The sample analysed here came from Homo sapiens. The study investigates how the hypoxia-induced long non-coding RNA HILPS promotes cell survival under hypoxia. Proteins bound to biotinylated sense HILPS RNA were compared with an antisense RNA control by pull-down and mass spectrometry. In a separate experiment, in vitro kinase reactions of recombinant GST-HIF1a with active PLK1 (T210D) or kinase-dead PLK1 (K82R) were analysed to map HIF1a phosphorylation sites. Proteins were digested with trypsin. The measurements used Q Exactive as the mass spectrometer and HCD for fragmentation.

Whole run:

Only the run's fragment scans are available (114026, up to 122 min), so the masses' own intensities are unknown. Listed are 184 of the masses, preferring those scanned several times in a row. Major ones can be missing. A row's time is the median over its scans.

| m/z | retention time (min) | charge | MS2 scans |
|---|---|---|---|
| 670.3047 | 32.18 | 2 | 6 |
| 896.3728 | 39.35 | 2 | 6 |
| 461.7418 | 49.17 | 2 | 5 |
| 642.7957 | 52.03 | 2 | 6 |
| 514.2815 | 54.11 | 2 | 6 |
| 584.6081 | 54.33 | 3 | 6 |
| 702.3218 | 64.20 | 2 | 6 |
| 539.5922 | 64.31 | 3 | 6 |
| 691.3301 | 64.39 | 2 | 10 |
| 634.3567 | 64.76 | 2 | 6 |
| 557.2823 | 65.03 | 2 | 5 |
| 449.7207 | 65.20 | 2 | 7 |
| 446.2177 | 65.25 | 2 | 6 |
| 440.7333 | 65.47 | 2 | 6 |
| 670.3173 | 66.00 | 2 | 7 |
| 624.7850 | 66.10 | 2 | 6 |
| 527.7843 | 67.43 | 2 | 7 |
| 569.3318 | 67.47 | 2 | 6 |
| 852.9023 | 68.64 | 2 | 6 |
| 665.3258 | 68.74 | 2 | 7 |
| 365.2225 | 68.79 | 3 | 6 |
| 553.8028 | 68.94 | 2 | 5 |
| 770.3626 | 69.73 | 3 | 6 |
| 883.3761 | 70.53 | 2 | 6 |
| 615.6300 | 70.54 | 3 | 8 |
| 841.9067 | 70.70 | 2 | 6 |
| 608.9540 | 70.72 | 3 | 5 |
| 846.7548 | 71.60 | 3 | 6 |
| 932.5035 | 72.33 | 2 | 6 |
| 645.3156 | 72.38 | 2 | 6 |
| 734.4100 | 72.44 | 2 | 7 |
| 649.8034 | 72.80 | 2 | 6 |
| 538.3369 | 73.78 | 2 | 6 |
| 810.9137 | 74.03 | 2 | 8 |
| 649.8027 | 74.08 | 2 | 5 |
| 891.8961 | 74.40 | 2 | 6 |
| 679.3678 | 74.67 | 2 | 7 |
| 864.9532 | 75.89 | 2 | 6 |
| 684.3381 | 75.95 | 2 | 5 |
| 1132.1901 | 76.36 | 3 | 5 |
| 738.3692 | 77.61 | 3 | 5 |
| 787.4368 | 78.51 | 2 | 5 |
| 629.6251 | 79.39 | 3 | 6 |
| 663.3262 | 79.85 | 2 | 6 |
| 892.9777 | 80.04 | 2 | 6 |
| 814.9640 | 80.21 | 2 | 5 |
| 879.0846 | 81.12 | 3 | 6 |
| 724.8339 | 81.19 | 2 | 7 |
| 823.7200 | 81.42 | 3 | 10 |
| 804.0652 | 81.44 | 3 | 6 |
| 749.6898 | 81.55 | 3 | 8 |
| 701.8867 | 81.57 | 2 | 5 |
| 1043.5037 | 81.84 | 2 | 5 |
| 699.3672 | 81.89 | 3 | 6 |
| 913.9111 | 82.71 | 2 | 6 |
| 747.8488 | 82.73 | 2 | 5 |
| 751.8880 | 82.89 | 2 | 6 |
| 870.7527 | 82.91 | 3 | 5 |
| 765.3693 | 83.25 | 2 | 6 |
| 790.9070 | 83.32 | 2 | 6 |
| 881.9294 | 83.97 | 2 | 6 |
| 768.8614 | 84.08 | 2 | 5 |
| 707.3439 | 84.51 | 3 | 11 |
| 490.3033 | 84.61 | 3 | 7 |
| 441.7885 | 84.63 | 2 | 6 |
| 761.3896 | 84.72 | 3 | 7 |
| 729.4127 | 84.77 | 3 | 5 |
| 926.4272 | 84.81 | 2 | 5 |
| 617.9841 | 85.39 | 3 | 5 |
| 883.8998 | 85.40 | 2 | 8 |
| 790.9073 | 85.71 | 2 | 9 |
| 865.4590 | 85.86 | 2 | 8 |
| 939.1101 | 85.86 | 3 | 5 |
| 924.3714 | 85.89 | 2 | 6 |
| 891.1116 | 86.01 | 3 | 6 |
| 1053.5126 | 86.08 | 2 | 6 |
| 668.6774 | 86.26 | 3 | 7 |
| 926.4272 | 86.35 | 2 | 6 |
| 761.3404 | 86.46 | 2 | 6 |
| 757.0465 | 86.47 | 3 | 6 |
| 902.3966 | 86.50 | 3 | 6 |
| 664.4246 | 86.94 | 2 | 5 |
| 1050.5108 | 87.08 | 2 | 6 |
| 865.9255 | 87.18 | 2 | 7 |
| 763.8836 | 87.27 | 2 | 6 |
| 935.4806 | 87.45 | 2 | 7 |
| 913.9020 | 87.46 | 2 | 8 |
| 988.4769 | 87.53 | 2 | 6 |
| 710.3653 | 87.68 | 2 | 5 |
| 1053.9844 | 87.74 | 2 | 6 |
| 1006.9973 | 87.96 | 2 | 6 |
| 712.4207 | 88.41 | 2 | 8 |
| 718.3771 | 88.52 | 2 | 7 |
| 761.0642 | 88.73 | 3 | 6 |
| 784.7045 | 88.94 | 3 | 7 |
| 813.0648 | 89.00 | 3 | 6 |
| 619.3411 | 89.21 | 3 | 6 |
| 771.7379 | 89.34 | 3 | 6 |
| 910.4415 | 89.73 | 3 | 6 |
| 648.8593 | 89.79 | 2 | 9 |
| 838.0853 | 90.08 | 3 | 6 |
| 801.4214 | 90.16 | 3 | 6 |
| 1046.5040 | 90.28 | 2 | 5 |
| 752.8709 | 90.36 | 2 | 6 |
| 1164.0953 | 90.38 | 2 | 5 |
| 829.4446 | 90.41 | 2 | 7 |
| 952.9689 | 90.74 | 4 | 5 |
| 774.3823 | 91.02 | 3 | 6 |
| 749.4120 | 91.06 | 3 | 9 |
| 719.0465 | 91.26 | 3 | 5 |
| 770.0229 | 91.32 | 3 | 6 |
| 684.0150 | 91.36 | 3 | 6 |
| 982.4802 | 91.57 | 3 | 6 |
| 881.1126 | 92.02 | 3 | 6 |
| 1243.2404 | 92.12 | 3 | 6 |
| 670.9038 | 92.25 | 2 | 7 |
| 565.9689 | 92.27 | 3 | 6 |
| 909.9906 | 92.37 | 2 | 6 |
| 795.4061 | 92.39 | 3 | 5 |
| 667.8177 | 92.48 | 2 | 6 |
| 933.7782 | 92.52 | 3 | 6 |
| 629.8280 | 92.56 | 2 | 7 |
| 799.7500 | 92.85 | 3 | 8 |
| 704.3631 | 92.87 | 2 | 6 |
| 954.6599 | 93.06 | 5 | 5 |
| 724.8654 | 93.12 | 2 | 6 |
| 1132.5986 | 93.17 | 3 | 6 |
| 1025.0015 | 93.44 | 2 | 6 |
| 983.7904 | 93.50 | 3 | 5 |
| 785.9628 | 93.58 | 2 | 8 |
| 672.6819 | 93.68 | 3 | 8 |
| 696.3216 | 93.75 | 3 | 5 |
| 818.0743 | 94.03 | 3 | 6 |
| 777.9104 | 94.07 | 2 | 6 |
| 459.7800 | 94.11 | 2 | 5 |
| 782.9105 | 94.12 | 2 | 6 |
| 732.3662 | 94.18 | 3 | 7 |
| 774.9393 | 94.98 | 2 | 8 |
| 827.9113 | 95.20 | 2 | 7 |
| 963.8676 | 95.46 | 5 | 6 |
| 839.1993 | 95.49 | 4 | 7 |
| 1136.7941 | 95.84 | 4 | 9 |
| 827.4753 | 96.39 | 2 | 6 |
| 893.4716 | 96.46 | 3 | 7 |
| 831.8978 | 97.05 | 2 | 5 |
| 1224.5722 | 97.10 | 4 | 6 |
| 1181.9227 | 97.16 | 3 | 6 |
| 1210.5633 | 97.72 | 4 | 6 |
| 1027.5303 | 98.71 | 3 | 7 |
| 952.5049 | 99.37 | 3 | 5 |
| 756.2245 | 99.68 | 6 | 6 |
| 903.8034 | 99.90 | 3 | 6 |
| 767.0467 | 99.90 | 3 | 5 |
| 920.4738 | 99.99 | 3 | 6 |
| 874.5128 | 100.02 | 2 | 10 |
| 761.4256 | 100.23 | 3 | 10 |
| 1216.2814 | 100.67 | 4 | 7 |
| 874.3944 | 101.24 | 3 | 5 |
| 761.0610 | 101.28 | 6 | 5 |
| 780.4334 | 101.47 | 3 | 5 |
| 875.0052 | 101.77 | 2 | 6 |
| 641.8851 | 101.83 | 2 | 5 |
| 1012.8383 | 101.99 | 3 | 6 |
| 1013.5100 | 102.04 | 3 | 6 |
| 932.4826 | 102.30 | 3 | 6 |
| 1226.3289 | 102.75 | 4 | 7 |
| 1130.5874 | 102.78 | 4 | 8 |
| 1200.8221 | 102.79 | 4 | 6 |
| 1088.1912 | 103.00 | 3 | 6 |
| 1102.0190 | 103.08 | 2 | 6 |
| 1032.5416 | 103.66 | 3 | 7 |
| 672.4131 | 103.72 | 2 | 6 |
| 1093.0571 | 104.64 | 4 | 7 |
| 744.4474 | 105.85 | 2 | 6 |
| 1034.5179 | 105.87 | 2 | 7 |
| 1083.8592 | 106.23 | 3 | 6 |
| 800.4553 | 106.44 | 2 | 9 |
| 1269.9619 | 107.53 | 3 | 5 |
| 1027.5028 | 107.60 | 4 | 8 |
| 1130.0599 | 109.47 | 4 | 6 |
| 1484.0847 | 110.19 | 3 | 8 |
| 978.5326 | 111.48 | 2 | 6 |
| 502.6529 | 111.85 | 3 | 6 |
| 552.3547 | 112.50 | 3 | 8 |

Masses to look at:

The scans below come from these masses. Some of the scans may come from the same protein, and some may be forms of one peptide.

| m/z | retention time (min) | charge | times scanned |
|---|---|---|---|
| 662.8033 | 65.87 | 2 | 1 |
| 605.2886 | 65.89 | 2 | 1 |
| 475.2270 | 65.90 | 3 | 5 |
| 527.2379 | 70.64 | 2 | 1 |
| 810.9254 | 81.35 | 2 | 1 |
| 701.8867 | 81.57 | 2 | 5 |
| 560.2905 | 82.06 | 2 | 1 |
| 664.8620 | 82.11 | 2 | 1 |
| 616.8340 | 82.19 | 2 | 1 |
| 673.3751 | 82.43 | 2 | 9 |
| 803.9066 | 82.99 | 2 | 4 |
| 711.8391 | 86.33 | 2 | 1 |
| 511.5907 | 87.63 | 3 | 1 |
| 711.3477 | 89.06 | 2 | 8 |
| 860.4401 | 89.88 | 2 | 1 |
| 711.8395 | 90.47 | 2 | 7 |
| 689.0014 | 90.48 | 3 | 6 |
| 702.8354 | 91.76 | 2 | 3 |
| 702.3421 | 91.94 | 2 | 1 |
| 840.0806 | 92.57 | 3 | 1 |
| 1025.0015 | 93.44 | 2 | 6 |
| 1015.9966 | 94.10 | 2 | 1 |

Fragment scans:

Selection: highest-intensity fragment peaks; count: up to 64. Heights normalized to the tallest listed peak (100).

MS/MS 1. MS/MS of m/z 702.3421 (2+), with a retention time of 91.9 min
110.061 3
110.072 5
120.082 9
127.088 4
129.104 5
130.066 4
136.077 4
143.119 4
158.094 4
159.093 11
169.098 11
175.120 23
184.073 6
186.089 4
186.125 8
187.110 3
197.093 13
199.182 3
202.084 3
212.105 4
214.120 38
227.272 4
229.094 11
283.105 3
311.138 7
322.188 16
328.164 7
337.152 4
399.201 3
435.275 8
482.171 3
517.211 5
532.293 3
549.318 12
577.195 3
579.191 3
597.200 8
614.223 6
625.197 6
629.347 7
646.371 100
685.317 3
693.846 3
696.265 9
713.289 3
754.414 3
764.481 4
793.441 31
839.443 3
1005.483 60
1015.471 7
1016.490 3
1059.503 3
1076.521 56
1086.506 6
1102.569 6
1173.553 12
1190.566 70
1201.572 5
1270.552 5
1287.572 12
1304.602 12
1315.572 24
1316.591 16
Annotation:
- 120.082: Imm-F
- 158.094: y1-NH3
- 175.120: y1
- 186.089: int. NA
- 186.125: a2
- 197.093: b2-NH3
- 212.105: int. PN
- 214.120: b2
- 229.094: int. NN
- 283.105: int. NAD[Dehydrated]
- 311.138: b3-NH3
- 322.188: y2
- 328.164: b3
- 399.201: b4
- 435.275: y3
- 532.293: y4-NH3
- 549.318: y4
- 629.347: y5-NH3
- 646.371: y5
- 793.441: y6
- 1005.483: y8
- 1059.503: y9-NH3
- 1076.521: y9
- 1190.566: y10
- 1287.572: y11-NH3
- 1304.602: y11
Rank 1: VNNAD[Dehydrated]DFPNLFR
Probability correct: 45%
Close rivals: VNNADD[Dehydrated]FPNLFR (45%)
The doubt is over which residue is modified.
Protein: Acetyl-CoA carboxylase 1 (ACACA, Q13085)

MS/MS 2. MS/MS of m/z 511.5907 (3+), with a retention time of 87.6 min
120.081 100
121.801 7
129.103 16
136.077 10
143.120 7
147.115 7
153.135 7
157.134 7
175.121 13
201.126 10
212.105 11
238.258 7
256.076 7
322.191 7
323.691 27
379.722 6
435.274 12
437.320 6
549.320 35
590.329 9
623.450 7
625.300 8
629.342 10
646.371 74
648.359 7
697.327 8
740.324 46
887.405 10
Annotation:
- 120.081: Imm-F
- 175.121: y1
- 212.105: int. PN
- 322.191: y2
- 323.691: y5++
- 435.274: y3
- 549.320: y4
- 625.300: b6
- 629.342: y5-NH3
- 646.371: y5
- 740.324: b7
- 887.405: b8
Rank 1: KVN[Ammonia-loss]NADDFPNLFR
Probability correct: 35%
Close rivals: KVNN[Ammonia-loss]ADDFPNLFR (35%)
The doubt is over which residue is modified.
Protein: Acetyl-CoA carboxylase 1 (ACACA, Q13085), if the peptide is right

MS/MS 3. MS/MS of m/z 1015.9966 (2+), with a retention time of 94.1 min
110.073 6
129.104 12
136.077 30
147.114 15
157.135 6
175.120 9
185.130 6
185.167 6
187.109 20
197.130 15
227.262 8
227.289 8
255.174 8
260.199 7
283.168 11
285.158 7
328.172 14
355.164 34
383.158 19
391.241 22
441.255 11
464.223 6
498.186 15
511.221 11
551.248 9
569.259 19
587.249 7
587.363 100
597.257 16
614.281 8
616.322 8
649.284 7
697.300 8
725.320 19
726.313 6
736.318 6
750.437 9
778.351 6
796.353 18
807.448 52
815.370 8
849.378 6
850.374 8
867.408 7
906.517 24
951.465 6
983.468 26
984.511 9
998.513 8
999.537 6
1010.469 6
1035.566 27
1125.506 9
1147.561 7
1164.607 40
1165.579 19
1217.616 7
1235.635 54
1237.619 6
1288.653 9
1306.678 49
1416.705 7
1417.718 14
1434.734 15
Annotation:
- 129.104: y1-H2O
- 136.077: Imm-Y
- 147.114: y1
- 197.130: int. PV
- 260.199: y2
- 328.172: int. PVM
- 391.241: y3
- 441.255: int. PVMI
- 569.259: a6
- 587.363: y5
- 597.257: b6
- 725.320: b7
- 750.437: y6
- 778.351: b8-H2O
- 796.353: b8
- 807.448: y7
- 849.378: b9-H2O
- 850.374: b9-NH3
- 906.517: y8
- 1035.566: y9
- 1164.607: y10
- 1217.616: y11-H2O
- 1235.635: y11
- 1288.653: y12-H2O
- 1306.678: y12
- 1417.718: y13-NH3
- 1434.734: y13
Rank 1: D[Dehydrated]VDDGLQAAEEVGYPVMIK
Probability correct: 30%
Close rivals: DVDD[Dehydrated]GLQAAEEVGYPVMIK (30%); DVD[Dehydrated]DGLQAAEEVGYPVMIK (30%)
The doubt is over which residue is modified.
Protein: Acetyl-CoA carboxylase 1 (ACACA, Q13085)

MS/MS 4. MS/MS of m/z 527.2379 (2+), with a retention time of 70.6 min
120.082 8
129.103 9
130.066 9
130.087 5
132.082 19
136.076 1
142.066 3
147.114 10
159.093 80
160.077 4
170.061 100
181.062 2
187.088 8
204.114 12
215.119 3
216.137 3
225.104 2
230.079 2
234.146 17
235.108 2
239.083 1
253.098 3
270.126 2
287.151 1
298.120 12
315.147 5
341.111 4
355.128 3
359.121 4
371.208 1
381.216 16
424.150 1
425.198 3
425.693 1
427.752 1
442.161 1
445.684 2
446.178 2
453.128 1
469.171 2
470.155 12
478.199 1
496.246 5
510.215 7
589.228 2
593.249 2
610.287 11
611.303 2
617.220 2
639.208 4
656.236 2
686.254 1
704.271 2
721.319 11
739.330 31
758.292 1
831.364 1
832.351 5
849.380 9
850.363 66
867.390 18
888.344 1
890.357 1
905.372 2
Annotation:
- 120.082: Imm-F
- 129.103: y1-H2O
- 130.087: y1-NH3
- 147.114: y1
- 159.093: Imm-W
- 216.137: y2-H2O
- 230.079: int. ND
- 234.146: y2
- 235.108: int. FS
- 287.151: a2
- 298.120: b2-NH3
- 315.147: b2
- 341.111: int. END-H2O
- 359.121: int. END
- 381.216: y3
- 425.198: y7-H2O++
- 496.246: y4
- 610.287: y5
- 656.236: b5-NH3
- 721.319: y6-H2O
- 739.330: y6
- 849.380: y7-H2O
- 850.363: y7-NH3
- 867.390: y7
Rank 1: WQENDFSK
Probability correct: 99%
Close rivals: n/a
Protein: Acetyl-CoA carboxylase 1 (ACACA, Q13085)

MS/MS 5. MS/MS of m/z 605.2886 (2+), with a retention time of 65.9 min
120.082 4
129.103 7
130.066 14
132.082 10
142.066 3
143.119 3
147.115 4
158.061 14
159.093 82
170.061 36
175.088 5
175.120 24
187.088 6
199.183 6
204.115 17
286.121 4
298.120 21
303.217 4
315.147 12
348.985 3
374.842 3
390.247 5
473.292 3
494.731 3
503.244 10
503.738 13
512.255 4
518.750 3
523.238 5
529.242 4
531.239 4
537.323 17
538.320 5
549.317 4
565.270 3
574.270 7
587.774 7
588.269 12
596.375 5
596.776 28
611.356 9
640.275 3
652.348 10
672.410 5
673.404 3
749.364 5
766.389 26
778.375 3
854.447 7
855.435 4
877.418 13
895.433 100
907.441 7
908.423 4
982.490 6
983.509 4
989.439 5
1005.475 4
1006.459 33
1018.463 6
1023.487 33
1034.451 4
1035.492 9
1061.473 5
Compared with scan 4, this peptide measures about 156.10 Da heavier. Shared peaks include that scan's b2. Shifted by that mass: that scan's y1 to 303.217 (y2 here), y2 to 390.247 (y3 here), y3 to 537.323 (y4 here), y4 to 652.348 (y5 here), y5 to 766.389 (y6 here).
Annotation:
- 120.082: Imm-F
- 159.093: Imm-W
- 175.120: y1
- 298.120: b2-NH3
- 303.217: y2
- 315.147: b2
- 390.247: y3
- 503.244: y8-H2O++
- 503.738: y8-NH3++
- 512.255: y8++
- 537.323: y4
- 596.776: parent-NH3++
- 652.348: y5
- 749.364: y6-NH3
- 766.389: y6
- 877.418: y7-H2O
- 895.433: y7
- 1005.475: y8-H2O
- 1006.459: y8-NH3
- 1023.487: y8
Rank 1: WQENDFSKR
Probability correct: 99%
Close rivals: n/a
Protein: Acetyl-CoA carboxylase 1 (ACACA, Q13085)

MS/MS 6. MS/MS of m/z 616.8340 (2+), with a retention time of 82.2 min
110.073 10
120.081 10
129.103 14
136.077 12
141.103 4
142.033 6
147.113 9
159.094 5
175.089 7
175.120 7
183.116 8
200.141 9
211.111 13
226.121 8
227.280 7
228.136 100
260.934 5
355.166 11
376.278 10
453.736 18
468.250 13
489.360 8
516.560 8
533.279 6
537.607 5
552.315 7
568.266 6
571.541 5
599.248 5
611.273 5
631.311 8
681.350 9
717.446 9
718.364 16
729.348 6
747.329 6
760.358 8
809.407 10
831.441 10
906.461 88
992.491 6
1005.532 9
Annotation:
- 129.103: y1-H2O
- 136.077: Imm-Y
- 147.113: y1
- 200.141: a2
- 211.111: b2-NH3
- 226.121: int. PQ
- 228.136: b2
- 355.166: int. PQE
- 453.736: y7++
- 468.250: int. PQEL
- 552.315: b5
- 631.311: int. PQELY
- 760.358: int. PQELYE
- 809.407: y6
- 906.461: y7
- 1005.532: y8
Rank 1: LNVPQELYEK
Probability correct: 99%
Close rivals: n/a
Protein: Acetyl-CoA carboxylase 1 (ACACA, Q13085)

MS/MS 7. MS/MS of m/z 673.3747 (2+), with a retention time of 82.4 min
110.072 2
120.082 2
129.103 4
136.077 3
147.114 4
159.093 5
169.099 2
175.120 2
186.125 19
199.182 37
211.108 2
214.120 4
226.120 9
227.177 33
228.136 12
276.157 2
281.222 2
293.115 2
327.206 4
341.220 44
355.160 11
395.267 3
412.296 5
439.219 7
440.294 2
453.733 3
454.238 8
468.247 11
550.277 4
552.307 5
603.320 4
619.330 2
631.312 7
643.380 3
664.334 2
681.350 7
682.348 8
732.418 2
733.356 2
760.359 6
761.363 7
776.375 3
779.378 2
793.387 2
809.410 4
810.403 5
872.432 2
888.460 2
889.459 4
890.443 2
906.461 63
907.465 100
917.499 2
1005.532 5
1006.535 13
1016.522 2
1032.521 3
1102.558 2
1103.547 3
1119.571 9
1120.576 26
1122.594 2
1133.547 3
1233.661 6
Compared with scan 6, the neutral mass is about 113.08 Da heavier. The peaks in common include scan 6's y1, y6, y7, y7++ and y8. Moved by the same mass: scan 6's b2 to 341.220 (b3 here).
Annotation:
- 129.103: y1-H2O
- 136.077: Imm-Y
- 147.114: y1
- 186.125: int. NV-CO
- 199.182: a2
- 214.120: int. NV
- 226.120: int. PQ
- 227.177: b2
- 228.136: int. LN
- 276.157: y2
- 293.115: int. YE
- 327.206: int. LNV
- 341.220: b3
- 355.160: int. PQE
- 412.296: a4
- 439.219: y3
- 440.294: b4
- 453.733: y7++
- 468.247: int. PQEL
- 552.307: y4
- 631.312: int. PQELY
- 681.350: y5
- 760.359: int. PQELYE
- 809.410: y6
- 888.460: y7-H2O
- 906.461: y7
- 1005.532: y8
- 1102.558: y9-NH3
- 1119.571: y9
Rank 1: ILNVPQELYEK
Probability correct: 99%
Close rivals: n/a
Protein: Acetyl-CoA carboxylase 1 (ACACA, Q13085)

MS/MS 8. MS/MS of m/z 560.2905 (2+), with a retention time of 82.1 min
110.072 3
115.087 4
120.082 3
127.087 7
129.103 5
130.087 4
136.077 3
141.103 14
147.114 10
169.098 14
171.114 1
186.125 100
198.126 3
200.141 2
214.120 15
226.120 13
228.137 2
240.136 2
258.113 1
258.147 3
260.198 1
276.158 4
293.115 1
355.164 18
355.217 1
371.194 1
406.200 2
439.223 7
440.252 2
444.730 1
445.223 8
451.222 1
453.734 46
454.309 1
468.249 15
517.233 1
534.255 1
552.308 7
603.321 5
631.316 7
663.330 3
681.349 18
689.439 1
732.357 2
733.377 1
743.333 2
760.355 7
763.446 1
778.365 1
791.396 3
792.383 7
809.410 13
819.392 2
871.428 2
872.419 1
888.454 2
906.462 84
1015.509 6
Compared with scan 6, this peptide measures about 113.09 Da lighter. Recurring here: scan 6's y1, y6, y7 and y7++.
Annotation:
- 129.103: y1-H2O
- 130.087: y1-NH3
- 136.077: Imm-Y
- 147.114: y1
- 186.125: a2
- 198.126: int. PQ-CO
- 214.120: b2
- 226.120: int. PQ
- 258.147: y2-H2O
- 276.158: y2
- 293.115: int. YE
- 355.164: int. PQE
- 371.194: int. QEL
- 406.200: int. ELY
- 439.223: y3
- 444.730: y7-H2O++
- 445.223: y7-NH3++
- 453.734: y7++
- 468.249: int. PQEL
- 534.255: int. QELY
- 552.308: y4
- 631.316: int. PQELY
- 663.330: y5-H2O
- 681.349: b6
- 760.355: int. PQELYE
- 791.396: y6-H2O
- 792.383: y6-NH3
- 809.410: y6
- 888.454: y7-H2O
- 906.462: y7
Rank 1: NVPQELYEK
Probability correct: 99%
Close rivals: n/a
Protein: Acetyl-CoA carboxylase 1 (ACACA, Q13085)

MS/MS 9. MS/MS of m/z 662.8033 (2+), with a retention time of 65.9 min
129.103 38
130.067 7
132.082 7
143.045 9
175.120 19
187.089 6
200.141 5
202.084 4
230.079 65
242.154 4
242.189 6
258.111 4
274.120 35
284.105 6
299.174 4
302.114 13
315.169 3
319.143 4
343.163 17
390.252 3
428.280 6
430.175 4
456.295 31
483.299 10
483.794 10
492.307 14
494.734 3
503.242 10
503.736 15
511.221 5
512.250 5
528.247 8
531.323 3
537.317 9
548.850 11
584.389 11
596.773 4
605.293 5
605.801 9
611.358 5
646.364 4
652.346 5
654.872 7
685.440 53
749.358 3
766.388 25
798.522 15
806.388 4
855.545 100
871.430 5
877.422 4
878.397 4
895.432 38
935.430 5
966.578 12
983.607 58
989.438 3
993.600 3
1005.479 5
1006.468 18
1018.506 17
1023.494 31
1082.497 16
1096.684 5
Compared with scan 5, the neutral mass is about 115.03 Da heavier. The peaks in common include that scan's y1, y3, y4, y5, y6, y7, y8 and y8++. Moved by the same mass: scan 5's b2 to 430.175 (b3 here).
Annotation:
- 175.120: y1
- 274.120: a2
- 284.105: b2-H2O
- 302.114: b2
- 390.252: y3
- 430.175: b3
- 503.242: y8-H2O++
- 503.736: y8-NH3++
- 512.250: y8++
- 537.317: y4
- 596.773: y9-NH3++
- 605.293: y9++
- 652.346: y5
- 749.358: y6-NH3
- 766.388: y6
- 877.422: y7-H2O
- 878.397: y7-NH3
- 895.432: y7
- 1005.479: y8-H2O
- 1006.468: y8-NH3
- 1023.494: y8
Rank 1: DWQENDFSKR
Probability correct: 99%
Close rivals: n/a
Protein: Acetyl-CoA carboxylase 1 (ACACA, Q13085)

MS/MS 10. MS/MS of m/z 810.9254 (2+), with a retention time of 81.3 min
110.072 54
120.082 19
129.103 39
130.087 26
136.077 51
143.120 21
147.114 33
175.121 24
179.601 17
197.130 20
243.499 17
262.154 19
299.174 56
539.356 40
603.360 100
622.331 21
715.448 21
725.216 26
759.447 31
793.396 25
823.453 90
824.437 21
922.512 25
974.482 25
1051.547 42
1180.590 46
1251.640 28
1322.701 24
Annotation:
- 129.103: y1-H2O
- 130.087: y1-NH3
- 136.077: Imm-Y
- 143.120: a2
- 147.114: y1
- 197.130: int. PV
- 299.174: b3
- 539.356: y5-CH4SO
- 603.360: y5
- 759.447: y7-CH4SO
- 823.453: y7
- 922.512: y8
- 1051.547: y9
- 1180.590: y10
- 1251.640: y11
Rank 1: GLQAAEEVGYPVM[Oxidation]IK
Probability correct: 90%
Close rivals: GLQAAEEVGYP[Oxidation]VMIK (10%)
The doubt is over which residue is modified.
Protein: Acetyl-CoA carboxylase 1 (ACACA, Q13085)

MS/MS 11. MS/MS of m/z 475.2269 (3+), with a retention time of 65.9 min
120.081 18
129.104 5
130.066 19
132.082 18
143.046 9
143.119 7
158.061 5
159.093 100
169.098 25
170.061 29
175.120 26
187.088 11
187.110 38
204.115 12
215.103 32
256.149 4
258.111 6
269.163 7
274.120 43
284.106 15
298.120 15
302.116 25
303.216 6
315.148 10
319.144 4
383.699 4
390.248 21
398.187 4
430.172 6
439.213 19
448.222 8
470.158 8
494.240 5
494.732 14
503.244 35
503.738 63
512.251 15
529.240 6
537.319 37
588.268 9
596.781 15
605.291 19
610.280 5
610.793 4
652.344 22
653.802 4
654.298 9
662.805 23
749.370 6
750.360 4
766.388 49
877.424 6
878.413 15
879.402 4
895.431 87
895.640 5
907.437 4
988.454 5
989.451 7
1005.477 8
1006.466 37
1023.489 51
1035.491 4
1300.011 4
Against scan 9, the neutral mass is about 99.07 Da heavier. Recurring here: scan 9's y3, y4, y5, y6, y7, y8, y8++ and y9++. Moved by the same mass: scan 9's b3 to 529.240 (b4 here).
Annotation:
- 120.081: Imm-F
- 159.093: Imm-W
- 175.120: y1
- 187.110: a2
- 215.103: b2
- 258.111: int. QE
- 269.163: y4++
- 274.120: int. DW-CO
- 302.116: int. DW
- 303.216: y2
- 315.148: int. WQ
- 383.699: y6++
- 390.248: y3
- 430.172: int. DWQ
- 439.213: y7-H2O++
- 448.222: y7++
- 503.244: y8-H2O++
- 503.738: y8-NH3++
- 512.251: y8++
- 529.240: b4
- 537.319: y4
- 596.781: y9-NH3++
- 605.291: y9++
- 652.344: y5
- 653.802: y10-H2O++
- 654.298: y10-NH3++
- 662.805: y10++
- 749.370: y6-NH3
- 766.388: y6
- 877.424: y7-H2O
- 878.413: y7-NH3
- 895.431: y7
- 1005.477: y8-H2O
- 1006.466: y8-NH3
- 1023.489: y8
Rank 1: VDWQENDFSKR
Probability correct: 99%
Close rivals: n/a
Protein: Acetyl-CoA carboxylase 1 (ACACA, Q13085)

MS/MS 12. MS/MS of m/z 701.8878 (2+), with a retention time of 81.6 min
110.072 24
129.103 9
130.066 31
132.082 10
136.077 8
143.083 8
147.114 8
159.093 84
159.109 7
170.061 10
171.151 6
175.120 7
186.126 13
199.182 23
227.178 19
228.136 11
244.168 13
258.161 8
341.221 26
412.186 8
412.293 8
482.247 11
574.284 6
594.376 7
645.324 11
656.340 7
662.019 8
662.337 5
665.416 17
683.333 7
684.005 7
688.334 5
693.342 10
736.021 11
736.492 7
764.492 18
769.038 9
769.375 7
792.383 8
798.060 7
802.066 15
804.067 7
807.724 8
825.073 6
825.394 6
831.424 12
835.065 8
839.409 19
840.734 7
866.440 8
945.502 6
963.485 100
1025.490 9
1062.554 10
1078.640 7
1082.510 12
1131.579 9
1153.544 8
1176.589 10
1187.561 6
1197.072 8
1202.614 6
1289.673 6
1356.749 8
Annotation:
- 129.103: y1-H2O
- 136.077: Imm-Y
- 147.114: y1
- 199.182: a2
- 227.178: b2
- 341.221: b3
- 412.186: int. PQE[Carbamidomethyl]
- 482.247: y7++
- 688.334: int. PQE[Carbamidomethyl]LY
- 866.440: y6
- 963.485: y7
- 1062.554: y8
- 1176.589: y9
- 1289.673: y10
Rank 1: ILNVPQE[Carbamidomethyl]LYEK
Probability correct: 35%
Close rivals: ILNVPQELYE[Carbamidomethyl]K (35%)
The doubt is over which residue is modified.
Protein: Acetyl-CoA carboxylase 1 (ACACA, Q13085), if the peptide is right

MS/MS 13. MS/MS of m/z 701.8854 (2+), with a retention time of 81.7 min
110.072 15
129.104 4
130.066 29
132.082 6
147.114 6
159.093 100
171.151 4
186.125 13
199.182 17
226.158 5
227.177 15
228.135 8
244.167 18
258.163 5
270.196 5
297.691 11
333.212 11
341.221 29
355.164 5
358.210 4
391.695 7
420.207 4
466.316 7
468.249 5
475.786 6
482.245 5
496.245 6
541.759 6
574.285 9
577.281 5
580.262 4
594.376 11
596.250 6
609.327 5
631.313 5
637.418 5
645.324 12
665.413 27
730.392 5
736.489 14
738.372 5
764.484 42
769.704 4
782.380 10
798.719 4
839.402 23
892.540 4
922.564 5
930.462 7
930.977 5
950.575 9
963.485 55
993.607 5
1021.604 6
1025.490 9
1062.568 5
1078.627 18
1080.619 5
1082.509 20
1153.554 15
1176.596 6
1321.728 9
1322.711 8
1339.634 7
Compared with scan 7, the neutral mass is about 57.02 Da heavier. The peaks in common include that scan's b2, b3 and y1. Moved by the same mass, divided by the ion's charge: scan 7's y3 to 496.245, y4 to 609.327, y5 to 738.372, y7 to 963.485, y7++ to 482.245.
Annotation:
- 129.104: y1-H2O
- 147.114: y1
- 199.182: a2
- 227.177: b2
- 341.221: b3
- 482.245: y7++
- 496.245: y3
- 609.327: y4
- 738.372: y5
- 963.485: y7
- 1176.596: y9
Rank 1: ILNVPQELYE[Carbamidomethyl]K
Probability correct: 75%
Close rivals: n/a
Protein: Acetyl-CoA carboxylase 1 (ACACA, Q13085), if the peptide is right

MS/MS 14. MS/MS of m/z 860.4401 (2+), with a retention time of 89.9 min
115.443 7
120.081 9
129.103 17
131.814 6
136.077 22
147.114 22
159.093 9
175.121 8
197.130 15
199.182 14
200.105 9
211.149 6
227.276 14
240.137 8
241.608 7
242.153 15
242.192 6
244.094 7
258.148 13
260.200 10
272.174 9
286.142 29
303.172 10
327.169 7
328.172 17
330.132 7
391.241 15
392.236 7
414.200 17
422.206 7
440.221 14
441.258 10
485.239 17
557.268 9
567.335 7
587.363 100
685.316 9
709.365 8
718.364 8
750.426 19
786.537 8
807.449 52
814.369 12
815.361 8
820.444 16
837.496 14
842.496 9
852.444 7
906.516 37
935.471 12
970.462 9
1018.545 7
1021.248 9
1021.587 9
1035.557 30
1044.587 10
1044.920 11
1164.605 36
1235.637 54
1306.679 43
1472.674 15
Annotation:
- 129.103: y1-H2O
- 136.077: Imm-Y
- 147.114: y1
- 197.130: int. PV
- 200.105: int. QA
- 242.153: int. LQ
- 258.148: a3
- 260.200: y2
- 286.142: b3
- 328.172: int. PVM
- 330.132: int. AEE
- 391.241: y3
- 414.200: b4
- 441.258: int. PVMI
- 485.239: b5
- 587.363: y5
- 685.316: b7
- 709.365: y13-NH3++
- 750.426: y6
- 807.449: y7
- 814.369: b8
- 906.516: y8
- 970.462: b10
- 1018.545: y9-NH3
- 1035.557: y9
- 1164.605: y10
- 1235.637: y11
- 1306.679: y12
Rank 1: DGLQAAEEVGYPVMIK
Probability correct: 99%
Close rivals: n/a
Protein: Acetyl-CoA carboxylase 1 (ACACA, Q13085)

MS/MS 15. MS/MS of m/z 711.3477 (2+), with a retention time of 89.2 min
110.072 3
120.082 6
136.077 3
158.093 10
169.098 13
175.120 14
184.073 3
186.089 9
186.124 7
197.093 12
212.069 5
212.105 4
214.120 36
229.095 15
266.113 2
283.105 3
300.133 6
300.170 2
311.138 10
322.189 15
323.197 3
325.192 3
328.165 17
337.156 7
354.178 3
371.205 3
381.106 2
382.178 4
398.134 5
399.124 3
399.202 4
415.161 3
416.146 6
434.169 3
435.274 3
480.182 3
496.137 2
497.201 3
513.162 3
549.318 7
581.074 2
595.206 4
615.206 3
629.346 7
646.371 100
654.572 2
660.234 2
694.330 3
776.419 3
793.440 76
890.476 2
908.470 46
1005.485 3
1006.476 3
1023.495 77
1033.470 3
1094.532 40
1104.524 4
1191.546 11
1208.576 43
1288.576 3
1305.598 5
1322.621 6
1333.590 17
Annotation:
- 120.082: Imm-F
- 158.093: y1-NH3
- 175.120: y1
- 186.089: int. NA
- 186.124: a2
- 197.093: b2-NH3
- 212.105: int. PN
- 214.120: b2
- 229.095: int. NN
- 300.133: int. NNA
- 300.170: a3
- 311.138: b3-NH3
- 322.189: y2
- 325.192: int. PNL
- 328.165: b3
- 371.205: a4
- 382.178: b4-NH3
- 399.202: b4
- 415.161: int. NNAD
- 416.146: int. NADD
- 435.274: y3
- 497.201: b5-NH3
- 549.318: y4
- 629.346: y5-NH3
- 646.371: y5
- 776.419: y6-NH3
- 793.440: y6
- 908.470: y7
- 1005.485: y8-H2O
- 1006.476: y8-NH3
- 1023.495: y8
- 1094.532: y9
- 1191.546: y10-NH3
- 1208.576: y10
- 1305.598: y11-NH3
- 1322.621: y11
Rank 1: VNNADDFPNLFR
Probability correct: 99%
Close rivals: n/a
Protein: Acetyl-CoA carboxylase 1 (ACACA, Q13085)

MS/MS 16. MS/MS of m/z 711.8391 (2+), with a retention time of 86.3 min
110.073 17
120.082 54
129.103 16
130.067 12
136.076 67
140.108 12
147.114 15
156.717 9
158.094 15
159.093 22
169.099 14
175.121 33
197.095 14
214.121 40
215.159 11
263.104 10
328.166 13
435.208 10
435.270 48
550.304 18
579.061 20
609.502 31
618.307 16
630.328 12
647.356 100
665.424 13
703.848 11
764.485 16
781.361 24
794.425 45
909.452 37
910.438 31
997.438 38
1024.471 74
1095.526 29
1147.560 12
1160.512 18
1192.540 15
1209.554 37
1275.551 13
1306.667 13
Against scan 15, this peptide measures about 0.98 Da heavier. The peaks in common include scan 15's b2, b3, y1 and y3. Moved by the same mass: that scan's y4 to 550.304, y5 to 647.356, y6 to 794.425, y7 to 909.452, y8 to 1024.471.
Annotation:
- 120.082: Imm-F
- 158.094: y1-NH3
- 175.121: y1
- 197.095: b2-NH3
- 214.121: b2
- 263.104: int. DF
- 328.166: b3
- 435.270: y3
- 550.304: y4
- 630.328: y5-NH3
- 647.356: y5
- 794.425: y6
- 909.452: y7
- 1024.471: y8
- 1095.526: y9
- 1192.540: y10-NH3
- 1209.554: y10
Rank 1: VNNADDFPN[Deamidated]LFR
Probability correct: 98%
Close rivals: n/a
Protein: Acetyl-CoA carboxylase 1 (ACACA, Q13085)

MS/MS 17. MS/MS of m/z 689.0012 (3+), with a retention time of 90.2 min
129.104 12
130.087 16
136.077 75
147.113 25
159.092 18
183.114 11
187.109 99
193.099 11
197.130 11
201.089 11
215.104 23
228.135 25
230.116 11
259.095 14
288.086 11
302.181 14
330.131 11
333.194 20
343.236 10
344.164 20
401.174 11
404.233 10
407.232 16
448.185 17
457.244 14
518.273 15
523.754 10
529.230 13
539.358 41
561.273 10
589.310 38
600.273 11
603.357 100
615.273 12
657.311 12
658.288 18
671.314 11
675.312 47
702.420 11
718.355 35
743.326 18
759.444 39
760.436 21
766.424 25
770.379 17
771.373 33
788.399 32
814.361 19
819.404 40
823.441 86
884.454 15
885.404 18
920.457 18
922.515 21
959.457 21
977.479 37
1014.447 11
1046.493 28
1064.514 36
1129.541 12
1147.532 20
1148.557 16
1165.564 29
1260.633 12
Against scan 10, the neutral mass is about 444.15 Da heavier. The peaks in common include scan 10's y1, y5, y7 and y8. Shifted by that mass: that scan's b3 to 743.326 (b7 here).
Annotation:
- 129.104: y1-H2O
- 130.087: y1-NH3
- 136.077: Imm-Y
- 147.113: y1
- 187.109: a2
- 215.104: b2
- 288.086: int. DDG
- 302.181: y5++
- 330.131: b3
- 343.236: y3-CH4SO
- 344.164: int. PVM[Oxidation]
- 407.232: y3
- 539.358: y5-CH4SO
- 603.357: y5
- 615.273: b6
- 702.420: y6-CH4SO
- 743.326: b7
- 759.444: y7-CH4SO
- 766.424: y6
- 814.361: b8
- 823.441: y7
- 885.404: b9
- 922.515: y8
- 1014.447: b10
Rank 1: DVDDGLQAAEEVGYPVM[Oxidation]IK
Probability correct: 99%
Close rivals: n/a
Protein: Acetyl-CoA carboxylase 1 (ACACA, Q13085)

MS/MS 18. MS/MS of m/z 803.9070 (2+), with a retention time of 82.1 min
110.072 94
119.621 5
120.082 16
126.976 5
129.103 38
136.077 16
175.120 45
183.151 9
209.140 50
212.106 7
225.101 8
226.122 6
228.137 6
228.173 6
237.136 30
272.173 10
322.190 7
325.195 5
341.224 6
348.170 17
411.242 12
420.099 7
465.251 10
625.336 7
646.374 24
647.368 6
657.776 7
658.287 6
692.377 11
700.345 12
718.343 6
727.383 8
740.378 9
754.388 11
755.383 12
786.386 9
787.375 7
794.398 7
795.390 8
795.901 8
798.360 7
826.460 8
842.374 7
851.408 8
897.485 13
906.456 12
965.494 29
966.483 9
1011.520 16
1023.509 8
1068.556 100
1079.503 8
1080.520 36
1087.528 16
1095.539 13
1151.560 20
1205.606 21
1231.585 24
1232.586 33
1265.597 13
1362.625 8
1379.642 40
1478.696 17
Against scan 15, the neutral mass is about 185.12 Da heavier. The peaks in common include scan 15's y1, y2 and y5.
Annotation:
- 120.082: Imm-F
- 175.120: y1
- 228.173: b2
- 322.190: y2
- 325.195: b3-NH3
- 646.374: y5
- 795.390: parent-NH3++
- 965.494: y7
- 1080.520: y8
- 1151.560: y9
- 1265.597: y10
- 1362.625: y11-NH3
- 1379.642: y11
- 1478.696: y12
Rank 1: KVNNADD[Carbamidomethyl]FPNLFR
Probability correct: 70%
Close rivals: n/a
Protein: Acetyl-CoA carboxylase 1 (ACACA, Q13085), if the peptide is right

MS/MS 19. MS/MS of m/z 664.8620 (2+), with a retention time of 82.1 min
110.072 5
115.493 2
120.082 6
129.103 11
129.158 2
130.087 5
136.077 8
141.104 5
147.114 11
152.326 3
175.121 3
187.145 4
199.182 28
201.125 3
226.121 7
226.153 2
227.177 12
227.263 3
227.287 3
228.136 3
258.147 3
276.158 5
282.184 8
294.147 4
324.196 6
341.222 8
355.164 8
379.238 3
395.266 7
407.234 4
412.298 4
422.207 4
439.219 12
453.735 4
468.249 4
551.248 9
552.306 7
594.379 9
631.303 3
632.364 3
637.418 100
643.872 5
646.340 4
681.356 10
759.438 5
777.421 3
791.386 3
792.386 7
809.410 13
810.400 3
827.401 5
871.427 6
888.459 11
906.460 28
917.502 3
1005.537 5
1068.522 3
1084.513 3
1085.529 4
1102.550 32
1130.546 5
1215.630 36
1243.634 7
Relative to scan 7, this peptide measures about 17.03 Da lighter. Recurring here: scan 7's y2, y3, y4, y5, y6, y7, y7++ and y8. Moved by the same mass: scan 7's b3 to 324.196, y9 to 1102.550.
Annotation:
- 129.103: y1-H2O
- 130.087: y1-NH3
- 136.077: Imm-Y
- 147.114: y1
- 199.182: a2
- 226.121: int. PQ
- 227.177: b2
- 258.147: y2-H2O
- 276.158: y2
- 294.147: int. N[Ammonia-loss]VP
- 324.196: b3
- 355.164: int. PQE
- 407.234: int. LN[Ammonia-loss]VP
- 422.207: int. N[Ammonia-loss]VPQ
- 439.219: y3
- 453.735: y7++
- 468.249: int. PQEL
- 552.306: y4
- 681.356: y5
- 777.421: b7
- 791.386: y6-H2O
- 792.386: y6-NH3
- 809.410: y6
- 888.459: y7-H2O
- 906.460: y7
- 1005.537: y8
- 1085.529: y9-NH3
- 1102.550: y9
- 1215.630: y10
Rank 1: ILN[Ammonia-loss]VPQELYEK
Probability correct: 75%
Close rivals: n/a
Protein: Acetyl-CoA carboxylase 1 (ACACA, Q13085), if the peptide is right

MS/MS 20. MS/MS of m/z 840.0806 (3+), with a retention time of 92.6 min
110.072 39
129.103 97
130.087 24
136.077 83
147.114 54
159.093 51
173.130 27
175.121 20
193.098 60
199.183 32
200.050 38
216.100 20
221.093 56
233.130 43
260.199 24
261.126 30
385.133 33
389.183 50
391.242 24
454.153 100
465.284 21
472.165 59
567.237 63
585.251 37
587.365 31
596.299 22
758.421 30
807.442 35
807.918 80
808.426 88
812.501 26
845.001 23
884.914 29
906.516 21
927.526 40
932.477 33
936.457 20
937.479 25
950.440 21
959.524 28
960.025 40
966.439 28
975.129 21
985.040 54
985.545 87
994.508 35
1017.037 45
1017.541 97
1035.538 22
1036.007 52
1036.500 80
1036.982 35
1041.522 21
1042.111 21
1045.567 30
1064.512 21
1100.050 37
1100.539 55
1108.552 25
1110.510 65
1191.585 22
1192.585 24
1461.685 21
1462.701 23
Relative to scan 14, the neutral mass is about 798.35 Da heavier. The peaks in common include scan 14's y1, y2, y3, y5, y7, y8 and y9.
Annotation:
- 129.103: y1-H2O
- 130.087: y1-NH3
- 136.077: Imm-Y
- 147.114: y1
- 193.098: a2
- 221.093: b2
- 260.199: y2
- 391.242: y3
- 587.365: y5
- 807.442: y7
- 884.914: b17++
- 906.516: y8
- 966.439: b18++
- 1017.541: y9-H2O
- 1035.538: y9
- 1036.007: y19++
- 1036.500: y19++ 13C
- 1064.512: b20++
- 1100.050: y20++
Rank 1: GYVKDVDDGLQAAEEVGYPVMIK with a sodium ion in place of a proton (+21.982 Da); the site is not settled
Probability correct: 90%
Close rivals: n/a
Protein: Acetyl-CoA carboxylase 1 (ACACA, Q13085)

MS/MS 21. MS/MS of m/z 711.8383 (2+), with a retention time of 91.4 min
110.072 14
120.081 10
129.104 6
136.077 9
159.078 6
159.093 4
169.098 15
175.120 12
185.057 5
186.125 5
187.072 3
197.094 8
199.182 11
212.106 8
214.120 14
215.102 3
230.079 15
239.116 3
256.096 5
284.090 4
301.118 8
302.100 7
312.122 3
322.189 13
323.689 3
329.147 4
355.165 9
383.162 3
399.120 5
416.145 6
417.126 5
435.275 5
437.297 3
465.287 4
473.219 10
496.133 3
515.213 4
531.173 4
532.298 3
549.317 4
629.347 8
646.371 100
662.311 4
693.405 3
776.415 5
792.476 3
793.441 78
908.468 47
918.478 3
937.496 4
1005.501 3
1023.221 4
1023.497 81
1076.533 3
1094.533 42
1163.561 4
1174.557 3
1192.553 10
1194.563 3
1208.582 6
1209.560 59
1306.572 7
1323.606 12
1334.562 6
The same precursor as scan 16, but 5 min later. A modification may sit on another residue here, which would move the fragments between the two sites. Shared peaks include scan 16's b2, y1, y3 and y10.
Annotation:
- 120.081: Imm-F
- 159.078: int. N[Deamidated]A-CO
- 175.120: y1
- 186.125: a2
- 187.072: int. N[Deamidated]A
- 197.094: b2-NH3
- 212.106: int. PN
- 214.120: b2
- 230.079: int. NN[Deamidated]
- 301.118: int. NN[Deamidated]A
- 302.100: int. N[Deamidated]AD
- 312.122: b3-NH3
- 322.189: y2
- 329.147: b3
- 383.162: b4-NH3
- 416.145: int. NN[Deamidated]AD
- 417.126: int. N[Deamidated]ADD
- 435.275: y3
- 515.213: b5
- 549.317: y4
- 629.347: y5-NH3
- 646.371: y5
- 662.311: y11++
- 776.415: y6-NH3
- 793.441: y6
- 908.468: y7
- 1023.497: y8
- 1094.533: y9
- 1209.560: y10
- 1306.572: y11-NH3
- 1323.606: y11
Rank 1: VNN[Deamidated]ADDFPNLFR
Probability correct: 99%
Close rivals: n/a
Protein: Acetyl-CoA carboxylase 1 (ACACA, Q13085)

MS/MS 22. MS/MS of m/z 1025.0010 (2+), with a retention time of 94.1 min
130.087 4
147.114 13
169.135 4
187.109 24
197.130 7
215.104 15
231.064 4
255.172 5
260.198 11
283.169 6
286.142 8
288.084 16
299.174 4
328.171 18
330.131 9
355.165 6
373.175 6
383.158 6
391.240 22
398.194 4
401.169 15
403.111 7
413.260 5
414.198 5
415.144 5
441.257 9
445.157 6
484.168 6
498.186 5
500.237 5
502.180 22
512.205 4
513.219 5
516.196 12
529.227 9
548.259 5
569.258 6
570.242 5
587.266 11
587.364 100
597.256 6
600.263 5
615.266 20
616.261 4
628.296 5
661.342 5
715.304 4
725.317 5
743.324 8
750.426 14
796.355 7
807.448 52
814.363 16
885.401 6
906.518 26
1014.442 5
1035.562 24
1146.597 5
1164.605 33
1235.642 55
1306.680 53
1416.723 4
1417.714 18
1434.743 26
Compared with scan 17, the neutral mass is about 15.99 Da lighter. Shared peaks include that scan's b2, b3, b6, b7, b8, b9, b10 and y1. Moved by the same mass: that scan's y3 to 391.240, y5 to 587.364, y6 to 750.426, y7 to 807.448, y8 to 906.518.
Annotation:
- 130.087: y1-NH3
- 147.114: y1
- 169.135: int. PV-CO
- 187.109: a2
- 197.130: int. PV
- 215.104: b2
- 231.064: int. DD
- 260.198: y2
- 286.142: int. DGL
- 288.084: int. DDG
- 299.174: int. GLQ
- 328.171: int. PVM
- 330.131: b3
- 391.240: y3
- 401.169: int. DDGL
- 414.198: int. DGLQ
- 441.257: int. PVMI
- 445.157: b4
- 484.168: b5-H2O
- 502.180: b5
- 587.364: y5
- 597.256: b6-H2O
- 615.266: b6
- 725.317: b7-H2O
- 743.324: b7
- 750.426: y6
- 796.355: b8-H2O
- 807.448: y7
- 814.363: b8
- 885.401: b9
- 906.518: y8
- 1014.442: b10
- 1035.562: y9
- 1146.597: y10-H2O
- 1164.605: y10
- 1235.642: y11
- 1306.680: y12
- 1416.723: y13-H2O
- 1417.714: y13-NH3
- 1434.743: y13
Rank 1: DVDDGLQAAEEVGYPVMIK
Probability correct: 99%
Close rivals: n/a
Protein: Acetyl-CoA carboxylase 1 (ACACA, Q13085)

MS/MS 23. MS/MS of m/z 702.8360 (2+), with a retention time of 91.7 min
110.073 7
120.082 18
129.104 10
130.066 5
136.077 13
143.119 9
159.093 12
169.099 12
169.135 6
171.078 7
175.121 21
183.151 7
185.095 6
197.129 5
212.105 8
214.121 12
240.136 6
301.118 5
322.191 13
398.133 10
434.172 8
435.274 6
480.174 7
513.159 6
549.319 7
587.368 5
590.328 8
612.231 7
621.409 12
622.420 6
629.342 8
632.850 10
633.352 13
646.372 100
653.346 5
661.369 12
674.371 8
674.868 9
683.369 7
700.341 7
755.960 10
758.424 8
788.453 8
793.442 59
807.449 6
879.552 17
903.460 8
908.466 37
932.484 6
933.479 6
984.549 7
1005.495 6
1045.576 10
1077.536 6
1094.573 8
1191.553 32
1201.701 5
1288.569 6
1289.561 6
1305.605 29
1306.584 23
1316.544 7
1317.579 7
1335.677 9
Relative to scan 15, this peptide measures about 17.02 Da lighter. The peaks in common include that scan's b2, y1, y2, y3, y4, y5, y6 and y7. Shifted by that mass: scan 15's y10 to 1191.553, y11 to 1305.605.
Annotation:
- 120.082: Imm-F
- 175.121: y1
- 212.105: int. PN
- 214.121: b2
- 322.191: y2
- 398.133: int. NN[Ammonia-loss]AD
- 435.274: y3
- 480.174: b5-NH3
- 549.319: y4
- 612.231: b6
- 629.342: y5-NH3
- 646.372: y5
- 793.442: y6
- 908.466: y7
- 1005.495: y8-H2O
- 1191.553: y10
- 1288.569: y11-NH3
- 1305.605: y11
Rank 1: VNN[Ammonia-loss]ADDFPNLFR
Probability correct: 70%
Close rivals: n/a
Protein: Acetyl-CoA carboxylase 1 (ACACA, Q13085), if the peptide is right

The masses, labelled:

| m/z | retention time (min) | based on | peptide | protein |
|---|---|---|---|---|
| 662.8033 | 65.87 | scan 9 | DWQENDFSKR | ACACA |
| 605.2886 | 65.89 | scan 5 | WQENDFSKR | ACACA |
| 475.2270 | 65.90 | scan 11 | VDWQENDFSKR | ACACA |
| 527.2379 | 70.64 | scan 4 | WQENDFSK | ACACA |
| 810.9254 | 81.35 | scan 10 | GLQAAEEVGYPVM[Oxidation]IK (site uncertain) | ACACA |
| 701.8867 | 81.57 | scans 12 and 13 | ILNVPQELYE[Carbamidomethyl]K (uncertain) | ACACA, if the peptide is right |
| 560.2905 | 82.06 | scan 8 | NVPQELYEK | ACACA |
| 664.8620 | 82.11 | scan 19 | ILN[Ammonia-loss]VPQELYEK (uncertain) | ACACA, if the peptide is right |
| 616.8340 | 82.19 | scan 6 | LNVPQELYEK | ACACA |
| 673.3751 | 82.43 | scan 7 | ILNVPQELYEK | ACACA |
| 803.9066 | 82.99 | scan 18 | KVNNADD[Carbamidomethyl]FPNLFR (uncertain) | ACACA, if the peptide is right |
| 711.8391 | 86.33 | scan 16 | VNNADDFPN[Deamidated]LFR | ACACA |
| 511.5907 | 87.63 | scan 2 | KVN[Ammonia-loss]NADDFPNLFR (only a guess) | ACACA, if the peptide is right |
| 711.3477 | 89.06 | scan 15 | VNNADDFPNLFR | ACACA |
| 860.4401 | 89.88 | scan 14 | DGLQAAEEVGYPVMIK | ACACA |
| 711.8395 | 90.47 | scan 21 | VNN[Deamidated]ADDFPNLFR | ACACA |
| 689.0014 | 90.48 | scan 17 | DVDDGLQAAEEVGYPVM[Oxidation]IK | ACACA |
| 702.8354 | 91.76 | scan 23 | VNN[Ammonia-loss]ADDFPNLFR (uncertain) | ACACA, if the peptide is right |
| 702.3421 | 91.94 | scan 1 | VNNAD[Dehydrated]DFPNLFR (site uncertain) | ACACA |
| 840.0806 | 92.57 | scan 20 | GYVKDVDDGLQAAEEVGYPVMIK + a sodium ion in place of a proton (+21.982 Da) (site open) | ACACA |
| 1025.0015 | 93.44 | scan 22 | DVDDGLQAAEEVGYPVMIK | ACACA |
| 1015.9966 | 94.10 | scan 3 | D[Dehydrated]VDDGLQAAEEVGYPVMIK (site uncertain) | ACACA |

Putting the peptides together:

- Scans 1, 3, 4, 5, 6, 7, 8, 9, 10, 11, 14, 15, 16, 17, 20, 21 and 22: 12 peptides of Acetyl-CoA carboxylase 1 (ACACA, Q13085). These scans cover residues 267-311 and 324-335 of its 2346 residues. Scans 2, 12, 13, 18, 19 and 23 may belong here too.